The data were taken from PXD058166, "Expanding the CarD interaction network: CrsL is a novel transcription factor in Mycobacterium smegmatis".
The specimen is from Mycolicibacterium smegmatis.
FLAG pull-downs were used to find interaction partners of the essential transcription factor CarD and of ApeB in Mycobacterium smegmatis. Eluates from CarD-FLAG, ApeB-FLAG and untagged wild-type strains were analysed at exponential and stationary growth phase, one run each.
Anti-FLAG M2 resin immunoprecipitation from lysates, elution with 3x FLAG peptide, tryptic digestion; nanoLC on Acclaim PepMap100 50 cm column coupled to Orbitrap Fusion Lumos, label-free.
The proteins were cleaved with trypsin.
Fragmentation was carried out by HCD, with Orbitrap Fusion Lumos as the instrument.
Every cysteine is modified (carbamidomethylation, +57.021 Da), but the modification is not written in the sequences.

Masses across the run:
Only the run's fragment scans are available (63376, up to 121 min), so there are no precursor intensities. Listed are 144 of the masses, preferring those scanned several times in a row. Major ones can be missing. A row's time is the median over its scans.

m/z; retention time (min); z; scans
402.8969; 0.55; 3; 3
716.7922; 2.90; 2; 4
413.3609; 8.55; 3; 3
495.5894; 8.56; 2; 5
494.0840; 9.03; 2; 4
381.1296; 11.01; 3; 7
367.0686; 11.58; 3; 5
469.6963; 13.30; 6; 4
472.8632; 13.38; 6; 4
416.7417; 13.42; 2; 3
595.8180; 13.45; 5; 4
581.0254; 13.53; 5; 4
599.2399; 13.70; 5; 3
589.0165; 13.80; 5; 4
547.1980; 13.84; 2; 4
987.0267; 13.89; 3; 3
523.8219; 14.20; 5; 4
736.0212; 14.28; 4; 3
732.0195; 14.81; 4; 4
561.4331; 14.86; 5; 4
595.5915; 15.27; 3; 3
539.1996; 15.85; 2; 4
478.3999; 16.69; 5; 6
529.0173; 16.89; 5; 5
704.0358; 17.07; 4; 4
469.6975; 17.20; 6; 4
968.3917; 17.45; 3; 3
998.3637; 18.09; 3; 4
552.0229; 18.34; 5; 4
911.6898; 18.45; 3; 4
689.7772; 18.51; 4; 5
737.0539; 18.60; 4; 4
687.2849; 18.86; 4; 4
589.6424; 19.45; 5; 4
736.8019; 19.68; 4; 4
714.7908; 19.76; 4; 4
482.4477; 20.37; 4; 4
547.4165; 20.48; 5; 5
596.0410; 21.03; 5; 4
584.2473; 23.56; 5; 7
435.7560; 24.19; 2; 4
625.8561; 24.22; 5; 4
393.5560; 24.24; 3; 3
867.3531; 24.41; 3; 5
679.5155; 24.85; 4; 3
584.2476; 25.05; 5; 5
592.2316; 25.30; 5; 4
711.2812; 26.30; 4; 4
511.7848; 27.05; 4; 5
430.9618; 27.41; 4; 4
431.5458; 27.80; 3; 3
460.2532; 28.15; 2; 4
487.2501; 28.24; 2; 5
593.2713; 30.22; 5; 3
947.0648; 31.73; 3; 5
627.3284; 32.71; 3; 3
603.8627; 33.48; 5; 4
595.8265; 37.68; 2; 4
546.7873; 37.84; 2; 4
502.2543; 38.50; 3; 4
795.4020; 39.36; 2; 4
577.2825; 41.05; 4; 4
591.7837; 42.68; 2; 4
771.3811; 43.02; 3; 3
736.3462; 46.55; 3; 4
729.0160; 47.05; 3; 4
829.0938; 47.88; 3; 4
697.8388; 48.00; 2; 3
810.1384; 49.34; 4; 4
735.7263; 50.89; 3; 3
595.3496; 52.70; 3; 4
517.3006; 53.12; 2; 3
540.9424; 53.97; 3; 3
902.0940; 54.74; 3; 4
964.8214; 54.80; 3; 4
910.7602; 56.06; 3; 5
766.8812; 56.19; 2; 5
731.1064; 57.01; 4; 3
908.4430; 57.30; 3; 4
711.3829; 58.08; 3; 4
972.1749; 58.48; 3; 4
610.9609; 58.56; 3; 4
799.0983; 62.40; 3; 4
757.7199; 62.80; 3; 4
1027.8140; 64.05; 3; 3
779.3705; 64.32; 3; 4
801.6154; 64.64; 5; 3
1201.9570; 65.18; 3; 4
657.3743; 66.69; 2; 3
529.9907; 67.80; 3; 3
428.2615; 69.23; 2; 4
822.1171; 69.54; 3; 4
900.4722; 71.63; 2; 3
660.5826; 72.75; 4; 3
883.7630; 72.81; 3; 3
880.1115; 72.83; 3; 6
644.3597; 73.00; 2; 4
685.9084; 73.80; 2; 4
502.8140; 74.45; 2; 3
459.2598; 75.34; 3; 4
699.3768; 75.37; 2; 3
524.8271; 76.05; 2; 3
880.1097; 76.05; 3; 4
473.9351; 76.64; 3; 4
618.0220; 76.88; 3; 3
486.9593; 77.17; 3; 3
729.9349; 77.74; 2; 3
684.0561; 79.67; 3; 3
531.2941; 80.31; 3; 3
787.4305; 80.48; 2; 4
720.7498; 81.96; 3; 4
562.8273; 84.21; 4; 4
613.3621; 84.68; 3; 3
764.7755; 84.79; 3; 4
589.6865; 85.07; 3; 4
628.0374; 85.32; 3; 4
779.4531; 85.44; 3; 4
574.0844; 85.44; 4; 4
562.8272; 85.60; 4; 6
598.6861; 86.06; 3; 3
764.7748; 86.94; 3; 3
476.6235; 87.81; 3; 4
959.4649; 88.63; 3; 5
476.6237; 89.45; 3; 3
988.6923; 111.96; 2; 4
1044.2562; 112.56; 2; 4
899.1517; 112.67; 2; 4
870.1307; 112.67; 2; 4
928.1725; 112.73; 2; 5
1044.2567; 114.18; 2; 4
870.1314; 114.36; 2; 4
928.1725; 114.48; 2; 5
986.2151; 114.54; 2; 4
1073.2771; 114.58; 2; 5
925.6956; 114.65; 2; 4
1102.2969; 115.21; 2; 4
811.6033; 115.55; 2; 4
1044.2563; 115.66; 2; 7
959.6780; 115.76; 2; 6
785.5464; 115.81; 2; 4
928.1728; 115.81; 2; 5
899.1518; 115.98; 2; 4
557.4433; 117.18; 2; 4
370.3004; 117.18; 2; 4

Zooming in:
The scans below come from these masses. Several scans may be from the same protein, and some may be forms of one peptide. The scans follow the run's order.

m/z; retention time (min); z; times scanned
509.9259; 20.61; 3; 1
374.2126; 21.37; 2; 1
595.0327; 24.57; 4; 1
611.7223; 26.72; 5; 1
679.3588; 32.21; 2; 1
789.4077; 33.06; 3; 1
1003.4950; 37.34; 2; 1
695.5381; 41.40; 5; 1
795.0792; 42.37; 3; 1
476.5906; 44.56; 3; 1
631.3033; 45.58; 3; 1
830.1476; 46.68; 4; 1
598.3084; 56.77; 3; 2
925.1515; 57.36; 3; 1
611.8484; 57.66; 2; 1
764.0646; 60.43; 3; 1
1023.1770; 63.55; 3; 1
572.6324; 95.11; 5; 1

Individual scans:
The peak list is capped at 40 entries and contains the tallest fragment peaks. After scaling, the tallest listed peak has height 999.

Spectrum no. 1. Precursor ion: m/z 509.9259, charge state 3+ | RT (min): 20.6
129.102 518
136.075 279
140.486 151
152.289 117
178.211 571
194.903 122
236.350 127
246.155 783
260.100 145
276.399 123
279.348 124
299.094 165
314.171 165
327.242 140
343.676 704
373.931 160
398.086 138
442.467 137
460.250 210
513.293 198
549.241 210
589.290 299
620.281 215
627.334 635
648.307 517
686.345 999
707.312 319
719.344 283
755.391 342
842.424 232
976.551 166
Sequence: RVWANAGSPEVDAR
Confidence: confident
Source protein: 3-oxoacyl-[acyl-carrier-protein] synthase 2 (MSMEG_4328, A0R0B5)
Interpreted peaks: 686.35 y6; 246.16 y2; 343.68 y6^2; 627.33 b5; 755.39 b7; 589.29 y5; 842.42 b8; 460.25 y4; 513.29 b4; 314.17 b5^2

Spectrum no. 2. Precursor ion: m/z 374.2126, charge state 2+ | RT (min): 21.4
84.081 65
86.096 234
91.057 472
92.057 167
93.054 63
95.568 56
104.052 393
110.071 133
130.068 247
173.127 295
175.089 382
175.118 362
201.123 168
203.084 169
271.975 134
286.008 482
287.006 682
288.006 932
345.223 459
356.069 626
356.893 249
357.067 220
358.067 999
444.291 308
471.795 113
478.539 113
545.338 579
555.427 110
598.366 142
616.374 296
Sequence: MATVLGR
Confidence: confident
Source protein: 3-oxoacyl-[acyl-carrier-protein] synthase 2 (MSMEG_4328, A0R0B5)
Interpreted peaks: 545.34 y5; 345.22 y3; 104.05 immonium M; 175.09 a2; 175.12 y1; 444.29 y4; 616.37 y6; 86.10 immonium L/I; 203.08 b2; 598.37 y6-H2O

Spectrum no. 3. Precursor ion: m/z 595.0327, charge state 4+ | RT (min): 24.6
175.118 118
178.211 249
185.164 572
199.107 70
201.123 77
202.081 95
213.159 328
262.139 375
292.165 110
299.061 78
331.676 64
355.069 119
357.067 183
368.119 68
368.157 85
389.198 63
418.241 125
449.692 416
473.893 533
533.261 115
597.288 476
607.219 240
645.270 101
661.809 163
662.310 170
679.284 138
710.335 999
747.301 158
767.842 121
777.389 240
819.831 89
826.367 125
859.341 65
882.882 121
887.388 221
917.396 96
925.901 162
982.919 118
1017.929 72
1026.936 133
Sequence: IVLSNSNDDPEGACKPFDKDR
Confidence: confident
Source protein: 3-oxoacyl-[acyl-carrier-protein] synthase 2 (MSMEG_4328, A0R0B5)
Interpreted peaks: 710.34 y12^2; 185.16 a2; 473.89 y12^3; 597.29 y10^2; 213.16 b2; 777.39 y6; 662.31 y11^2 M+1; 661.81 y11^2; 925.90 y16^2; 418.24 y3; 767.84 y13^2; 982.92 y17^2; 175.12 y1; 533.26 y4; 202.08 int SN; 201.12 int LS; 1017.93 y18-NH3^2; 389.20 y6^2

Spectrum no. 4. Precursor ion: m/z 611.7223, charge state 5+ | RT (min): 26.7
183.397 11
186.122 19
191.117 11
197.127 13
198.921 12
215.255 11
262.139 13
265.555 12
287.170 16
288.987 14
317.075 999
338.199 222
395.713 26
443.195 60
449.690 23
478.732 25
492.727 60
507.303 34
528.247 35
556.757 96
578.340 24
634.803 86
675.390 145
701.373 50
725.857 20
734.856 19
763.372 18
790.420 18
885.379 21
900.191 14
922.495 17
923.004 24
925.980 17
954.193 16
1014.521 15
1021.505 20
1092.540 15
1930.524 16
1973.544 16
Sequence: AFERDHEVAGVGVTGKPVIAGSSDPAFRGK
Confidence: confident
Source protein: OsmC-like protein (MSMEG_0552, A0QPX5)
Interpreted peaks: 338.20 y6^2; 675.39 y6; 556.76 b10^2; 634.80 b12^2; 443.20 b7^2; 492.73 b8^2; 701.37 y14^2; 528.25 b9^2; 507.30 y4; 395.71 y7^2; 578.34 y5; 923.00 y19^2 M+1; 885.38 b7; 725.86 b14-H2O^2; 1021.51 y10; 186.12 y2-H2O; 734.86 b14^2; 763.37 b15^2; 790.42 y7; 922.50 y19^2; 287.17 int TGK; 1092.54 y11; 197.13 int PV; 191.12 a2

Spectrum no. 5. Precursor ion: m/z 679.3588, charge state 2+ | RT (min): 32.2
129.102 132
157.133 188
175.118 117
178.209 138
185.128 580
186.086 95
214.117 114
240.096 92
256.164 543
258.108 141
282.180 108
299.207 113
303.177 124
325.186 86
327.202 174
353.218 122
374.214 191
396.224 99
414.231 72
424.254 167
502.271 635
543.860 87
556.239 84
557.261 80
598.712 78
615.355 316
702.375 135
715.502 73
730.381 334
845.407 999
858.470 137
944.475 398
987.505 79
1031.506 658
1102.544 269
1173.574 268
Sequence: LAAASVDDIGAAAGR
Confidence: confident
Source protein: ABC transporter (MSMEG_0562, A0QPY6)
Interpreted peaks: 845.41 y9; 1031.51 y11; 502.27 y6; 185.13 b2; 256.16 b3; 944.48 y10; 730.38 y8; 615.36 y7; 1102.54 y12; 1173.57 y13; 374.21 y4; 157.13 a2; 327.20 b4; 303.18 y3; 175.12 y1; 214.12 int AAA; 299.21 a4; 396.22 b5-H2O; 414.23 b5

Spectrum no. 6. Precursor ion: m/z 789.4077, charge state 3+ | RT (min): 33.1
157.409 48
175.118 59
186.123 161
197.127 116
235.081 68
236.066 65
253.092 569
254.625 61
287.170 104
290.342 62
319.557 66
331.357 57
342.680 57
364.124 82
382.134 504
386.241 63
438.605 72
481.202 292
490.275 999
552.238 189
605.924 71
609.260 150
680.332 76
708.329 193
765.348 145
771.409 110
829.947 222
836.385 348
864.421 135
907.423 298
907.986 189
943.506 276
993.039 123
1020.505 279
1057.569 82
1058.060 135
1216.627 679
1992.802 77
Sequence: DHEVAGVGVTGKPVIAGSSDPAFR
Confidence: confident
Source protein: OsmC-like protein (MSMEG_0552, A0QPX5)
Interpreted peaks: 490.28 y4; 1216.63 y12; 253.09 b2; 382.13 b3; 836.39 y8; 907.42 y9; 481.20 b4; 1020.51 y10; 943.51 y20^2; 829.95 y17^2; 708.33 b7; 552.24 b5; 907.99 y19^2; 186.12 int GK; 609.26 b6; 765.35 b8; 864.42 b9; 993.04 y21^2; 197.13 int PV; 287.17 int TGK; 364.12 b3-H2O; 1057.57 y22^2; 680.33 a7; 235.08 b2-H2O; 386.24 int VTGK; 175.12 y1

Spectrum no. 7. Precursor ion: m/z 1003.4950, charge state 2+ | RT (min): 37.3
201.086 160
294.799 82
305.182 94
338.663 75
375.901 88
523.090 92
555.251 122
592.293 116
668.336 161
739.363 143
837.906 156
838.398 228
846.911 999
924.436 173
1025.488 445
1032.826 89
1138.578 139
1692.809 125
Sequence: EAIPGGNTQITGQFTADSAK
Confidence: fairly confident
Source protein: Protein translocase subunit SecD (secD, A0QWJ2)
Interpreted peaks: 846.91 y17^2; 1025.49 y10; 838.40 y17-NH3^2; 924.44 y9; 201.09 b2; 837.91 y17-H2O^2; 739.36 y7; 1138.58 y11; 1692.81 y17; 555.25 int PGGNTQ; 592.29 y6; 305.18 y3

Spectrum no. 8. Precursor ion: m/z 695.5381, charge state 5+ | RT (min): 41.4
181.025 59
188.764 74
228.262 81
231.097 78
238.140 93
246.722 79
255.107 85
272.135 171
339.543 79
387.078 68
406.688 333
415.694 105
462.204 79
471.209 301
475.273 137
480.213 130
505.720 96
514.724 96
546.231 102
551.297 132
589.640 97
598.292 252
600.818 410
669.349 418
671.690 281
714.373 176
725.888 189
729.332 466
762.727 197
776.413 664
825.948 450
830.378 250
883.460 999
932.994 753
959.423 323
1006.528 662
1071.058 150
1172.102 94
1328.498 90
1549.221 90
Sequence: DRPAGTMTESSGGSGAFVDVTLHPEVTLADGSRR
Confidence: fairly confident
Source protein: OsmC-like protein (MSMEG_0552, A0QPX5)
Interpreted peaks: 883.46 y16^2; 932.99 y17^2; 776.41 y14^2; 1006.53 y18^2; 729.33 b7; 825.95 y15^2; 669.35 y12^2; 600.82 y11^2; 406.69 b8-H2O^2; 959.42 b9; 471.21 b9-H2O^2; 598.29 b6; 830.38 b8; 725.89 y13^2; 272.14 b2; 475.27 y4; 480.21 b9^2; 415.69 b8^2; 514.72 b10-H2O^2; 238.14 y4^2; 255.11 b2-NH3; 231.10 int TE

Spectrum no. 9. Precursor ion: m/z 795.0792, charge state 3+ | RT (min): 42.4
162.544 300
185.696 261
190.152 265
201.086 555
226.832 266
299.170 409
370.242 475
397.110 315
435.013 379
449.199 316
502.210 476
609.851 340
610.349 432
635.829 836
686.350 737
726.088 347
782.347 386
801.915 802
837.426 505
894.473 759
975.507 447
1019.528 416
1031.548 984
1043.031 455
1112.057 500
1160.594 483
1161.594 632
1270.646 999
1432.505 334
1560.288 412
Sequence: AAGVVIDDTAVTPQYVHGITAER
Confidence: tentative
Source protein: ABC transporter (MSMEG_0562, A0QPY6), if the peptide is right
Interpreted peaks: 1270.65 y11; 635.83 y11^2; 686.35 y12^2; 1112.06 y21-H2O^2; 1043.03 y19^2; 299.17 b4

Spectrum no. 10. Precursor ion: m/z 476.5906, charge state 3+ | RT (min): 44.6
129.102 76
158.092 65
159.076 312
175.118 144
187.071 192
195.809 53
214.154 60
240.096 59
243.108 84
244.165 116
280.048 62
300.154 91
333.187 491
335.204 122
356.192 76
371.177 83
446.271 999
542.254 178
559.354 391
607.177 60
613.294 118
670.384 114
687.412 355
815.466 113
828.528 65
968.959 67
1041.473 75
Sequence: DALNQAQQIISAR
Confidence: confident
Source protein: Protein translocase subunit SecD (secD, A0QWJ2)
Interpreted peaks: 446.27 y4; 333.19 y3; 559.35 y5; 687.41 y6; 159.08 a2; 187.07 b2; 542.25 b5; 175.12 y1; 335.20 y6-H2O^2; 613.29 b6; 670.38 y6-NH3; 815.47 y7; 300.15 b3; 243.11 int NQ; 356.19 int LNQ; 158.09 y1-NH3

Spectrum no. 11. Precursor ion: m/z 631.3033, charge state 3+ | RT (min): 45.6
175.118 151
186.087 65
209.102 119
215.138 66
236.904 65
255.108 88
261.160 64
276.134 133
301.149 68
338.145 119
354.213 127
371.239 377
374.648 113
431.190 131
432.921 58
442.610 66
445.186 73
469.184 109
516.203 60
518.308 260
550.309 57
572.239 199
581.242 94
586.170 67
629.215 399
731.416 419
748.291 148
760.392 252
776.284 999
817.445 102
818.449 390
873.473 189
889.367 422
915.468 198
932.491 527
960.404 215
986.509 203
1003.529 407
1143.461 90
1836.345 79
Sequence: AHEMCFIANSVNFPVR
Confidence: confident
Source protein: OsmC-like protein (MSMEG_0552, A0QPX5)
Interpreted peaks: 776.28 b6; 932.49 y8; 889.37 b7; 731.42 y6; 1003.53 y9; 629.22 b5; 818.45 y7; 371.24 y3; 518.31 y4; 960.40 b8; 986.51 y9-NH3; 572.24 b10-H2O^2; 915.47 y8-NH3; 175.12 y1; 748.29 a6; 354.21 y3-NH3; 338.15 b3; 209.10 b2; 469.18 b4; 581.24 b10^2; 1143.46 b10-H2O; 445.19 b7^2; 301.15 int NSV; 186.09 int AN; 261.16 int FI

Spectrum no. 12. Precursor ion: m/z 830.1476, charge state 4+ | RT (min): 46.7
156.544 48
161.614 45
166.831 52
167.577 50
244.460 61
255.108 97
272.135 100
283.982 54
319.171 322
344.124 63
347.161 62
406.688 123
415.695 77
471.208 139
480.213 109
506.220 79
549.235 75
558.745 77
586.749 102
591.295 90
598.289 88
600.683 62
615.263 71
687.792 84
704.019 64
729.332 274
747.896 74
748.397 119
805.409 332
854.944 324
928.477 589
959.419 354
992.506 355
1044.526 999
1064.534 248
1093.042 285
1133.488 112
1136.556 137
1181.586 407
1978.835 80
Relative to scan 8, the neutral mass is about 156.09 Da lighter. Recurring here: that scan's b2, b6, b7, b8^2, b9 and b9^2. Moved by the same mass, divided by the ion's charge: that scan's y4 to 319.17 (y3 here), y12^2 to 591.30 (y11^2 here), y15^2 to 747.90 (y14^2 here), y16^2 to 805.41 (y15^2 here), y17^2 to 854.94 (y16^2 here).
Sequence: DRPAGTMTESSGGSGAFVDVTLHPEVTLADGSR
Confidence: confident
Source protein: OsmC-like protein (MSMEG_0552, A0QPX5)
Interpreted peaks: 1044.53 y10; 928.48 y17^2; 1181.59 y11; 992.51 y19^2; 959.42 b9; 805.41 y15^2; 854.94 y16^2; 319.17 y3; 1093.04 y22^2; 729.33 b7; 1064.53 y21^2; 471.21 b9-H2O^2; 1136.56 y23^2; 406.69 b8-H2O^2; 748.40 y14^2 M+1; 1133.49 b11; 480.21 b9^2; 586.75 b12-H2O^2; 272.14 b2; 255.11 b2-NH3; 591.30 y11^2; 598.29 b6; 415.70 b8^2; 747.90 y14^2; 615.26 b13-H2O^2

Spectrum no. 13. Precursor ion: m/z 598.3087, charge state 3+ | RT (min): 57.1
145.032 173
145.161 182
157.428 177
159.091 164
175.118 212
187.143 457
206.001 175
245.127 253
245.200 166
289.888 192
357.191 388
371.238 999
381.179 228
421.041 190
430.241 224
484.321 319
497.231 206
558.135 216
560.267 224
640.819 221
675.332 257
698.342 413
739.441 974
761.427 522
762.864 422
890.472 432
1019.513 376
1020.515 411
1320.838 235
Sequence: TLTDPFVEEYNLPVR
Confidence: confident
Source protein: 3-oxoacyl-[acyl-carrier-protein] synthase 2 (MSMEG_4328, A0R0B5)
Interpreted peaks: 371.24 y3; 761.43 y6; 187.14 a2; 890.47 y7; 1020.52 y8 M+1; 1019.51 y8; 484.32 y4; 675.33 b6; 175.12 y1

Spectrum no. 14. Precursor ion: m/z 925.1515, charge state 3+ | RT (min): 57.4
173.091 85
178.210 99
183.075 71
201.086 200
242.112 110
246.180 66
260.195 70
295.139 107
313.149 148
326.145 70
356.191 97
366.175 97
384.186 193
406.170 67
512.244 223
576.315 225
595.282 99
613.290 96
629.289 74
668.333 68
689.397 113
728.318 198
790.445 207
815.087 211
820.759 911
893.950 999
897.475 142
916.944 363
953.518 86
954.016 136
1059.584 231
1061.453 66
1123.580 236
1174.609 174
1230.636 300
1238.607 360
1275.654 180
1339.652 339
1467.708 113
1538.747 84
Sequence: EAIPGGNTQITGQFTADSAKELANVLK
Confidence: tentative
Source protein: Protein translocase subunit SecD (secD, A0QWJ2), if the peptide is right
Interpreted peaks: 820.76 y24^3; 1230.64 y24^2; 201.09 b2; 954.02 y18^2 M+1; 953.52 y18^2; 173.09 a2; 183.08 b2-H2O; 260.20 y2

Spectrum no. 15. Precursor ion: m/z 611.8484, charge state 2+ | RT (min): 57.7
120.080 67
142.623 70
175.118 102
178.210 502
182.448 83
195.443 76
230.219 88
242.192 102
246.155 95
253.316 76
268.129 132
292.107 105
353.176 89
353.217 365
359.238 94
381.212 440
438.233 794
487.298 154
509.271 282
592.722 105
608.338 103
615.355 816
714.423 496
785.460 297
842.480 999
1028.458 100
Sequence: LN(-nh3)GLGAVQQIAR
Confidence: leaning
Source protein: Protein translocase subunit SecD (secD, A0QWJ2), if the peptide is right
Interpreted peaks: 842.48 y8; 615.36 y5; 438.23 b5; 714.42 y6; 381.21 b4; 353.22 a4; 785.46 y7; 509.27 b6; 487.30 y4; 268.13 b3; 608.34 b7; 175.12 y1; 246.16 y2; 359.24 y3

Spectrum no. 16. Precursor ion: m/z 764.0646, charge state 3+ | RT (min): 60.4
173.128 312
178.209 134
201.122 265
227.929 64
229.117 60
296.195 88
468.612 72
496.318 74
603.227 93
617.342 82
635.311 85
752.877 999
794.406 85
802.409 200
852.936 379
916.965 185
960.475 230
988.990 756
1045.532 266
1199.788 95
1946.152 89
Sequence: SLLGSQTVPWSDIEGLRFER
Confidence: fairly confident
Source protein: Low molecular weight protein antigen 6 (MSMEG_2371, A0QUX5)
Interpreted peaks: 752.88 y12^2; 988.99 y17^2; 852.94 y14^2; 173.13 a2; 1045.53 y18^2; 201.12 b2; 960.48 y16^2; 802.41 y13^2; 916.97 y15^2; 296.20 b3-H2O; 229.12 int DI

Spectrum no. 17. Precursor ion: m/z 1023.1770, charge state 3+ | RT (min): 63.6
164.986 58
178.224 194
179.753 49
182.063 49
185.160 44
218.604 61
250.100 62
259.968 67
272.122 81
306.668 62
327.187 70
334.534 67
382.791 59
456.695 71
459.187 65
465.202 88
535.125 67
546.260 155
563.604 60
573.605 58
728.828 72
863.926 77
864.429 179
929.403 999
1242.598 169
Sequence: VDGLGVSGSEVVIDGDNLVITVPGNDGNEAR
Confidence: tentative
Source protein: Protein translocase subunit SecD (secD, A0QWJ2), if the peptide is right
Interpreted peaks: 929.40 y9; 1242.60 y12; 546.26 y5; 465.20 y9^2; 272.12 b3; 456.70 y9-NH3^2

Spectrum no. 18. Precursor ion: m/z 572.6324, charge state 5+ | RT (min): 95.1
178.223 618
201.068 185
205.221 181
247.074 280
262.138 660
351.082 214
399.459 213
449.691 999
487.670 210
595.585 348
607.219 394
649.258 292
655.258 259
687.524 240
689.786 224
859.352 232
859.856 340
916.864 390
Sequence: no peptide assigned

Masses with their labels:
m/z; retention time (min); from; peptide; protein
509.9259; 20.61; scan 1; RVWANAGSPEVDAR; 3-oxoacyl-[acyl-carrier-protein] synthase 2 (A0R0B5)
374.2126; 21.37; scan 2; MATVLGR; 3-oxoacyl-[acyl-carrier-protein] synthase 2 (A0R0B5)
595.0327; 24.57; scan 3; IVLSNSNDDPEGACKPFDKDR; 3-oxoacyl-[acyl-carrier-protein] synthase 2 (A0R0B5)
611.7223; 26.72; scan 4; AFERDHEVAGVGVTGKPVIAGSSDPAFRGK; OsmC-like protein (A0QPX5)
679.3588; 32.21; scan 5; LAAASVDDIGAAAGR; ABC transporter (A0QPY6)
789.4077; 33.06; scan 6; DHEVAGVGVTGKPVIAGSSDPAFR; OsmC-like protein (A0QPX5)
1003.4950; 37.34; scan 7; EAIPGGNTQITGQFTADSAK; secD
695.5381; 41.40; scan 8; DRPAGTMTESSGGSGAFVDVTLHPEVTLADGSRR; OsmC-like protein (A0QPX5)
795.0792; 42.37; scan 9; AAGVVIDDTAVTPQYVHGITAER (uncertain); ABC transporter (A0QPY6), if the peptide is right
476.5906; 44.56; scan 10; DALNQAQQIISAR; secD
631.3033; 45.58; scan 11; AHEMCFIANSVNFPVR; OsmC-like protein (A0QPX5)
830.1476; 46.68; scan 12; DRPAGTMTESSGGSGAFVDVTLHPEVTLADGSR; OsmC-like protein (A0QPX5)
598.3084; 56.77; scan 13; TLTDPFVEEYNLPVR; 3-oxoacyl-[acyl-carrier-protein] synthase 2 (A0R0B5)
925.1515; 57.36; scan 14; EAIPGGNTQITGQFTADSAKELANVLK (uncertain); secD, if the peptide is right
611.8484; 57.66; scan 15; LN(-nh3)GLGAVQQIAR (uncertain); secD, if the peptide is right
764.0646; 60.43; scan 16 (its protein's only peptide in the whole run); SLLGSQTVPWSDIEGLRFER; Low molecular weight protein antigen 6 (A0QUX5) (rests on one peptide)
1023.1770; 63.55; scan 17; VDGLGVSGSEVVIDGDNLVITVPGNDGNEAR (uncertain); secD, if the peptide is right
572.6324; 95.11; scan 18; unknown; -

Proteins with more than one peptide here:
- Scans 1, 2, 3 and 13: 4 peptides of 3-oxoacyl-[acyl-carrier-protein] synthase 2 (MSMEG_4328, A0R0B5). These scans cover residues 44-58, 85-105 and 214-234 of its 417 residues.
- Scans 4, 6, 8, 11 and 12: 5 peptides of OsmC-like protein (MSMEG_0552, A0QPX5). These scans cover residues 31-60, 98-131 and 141-156 of its 164 residues.
- Scans 7 and 10: 2 peptides of Protein translocase subunit SecD (secD, A0QWJ2). These scans cover residues 65-77 and 377-396 of its 620 residues. Scans 14, 15 and 17 may belong here too.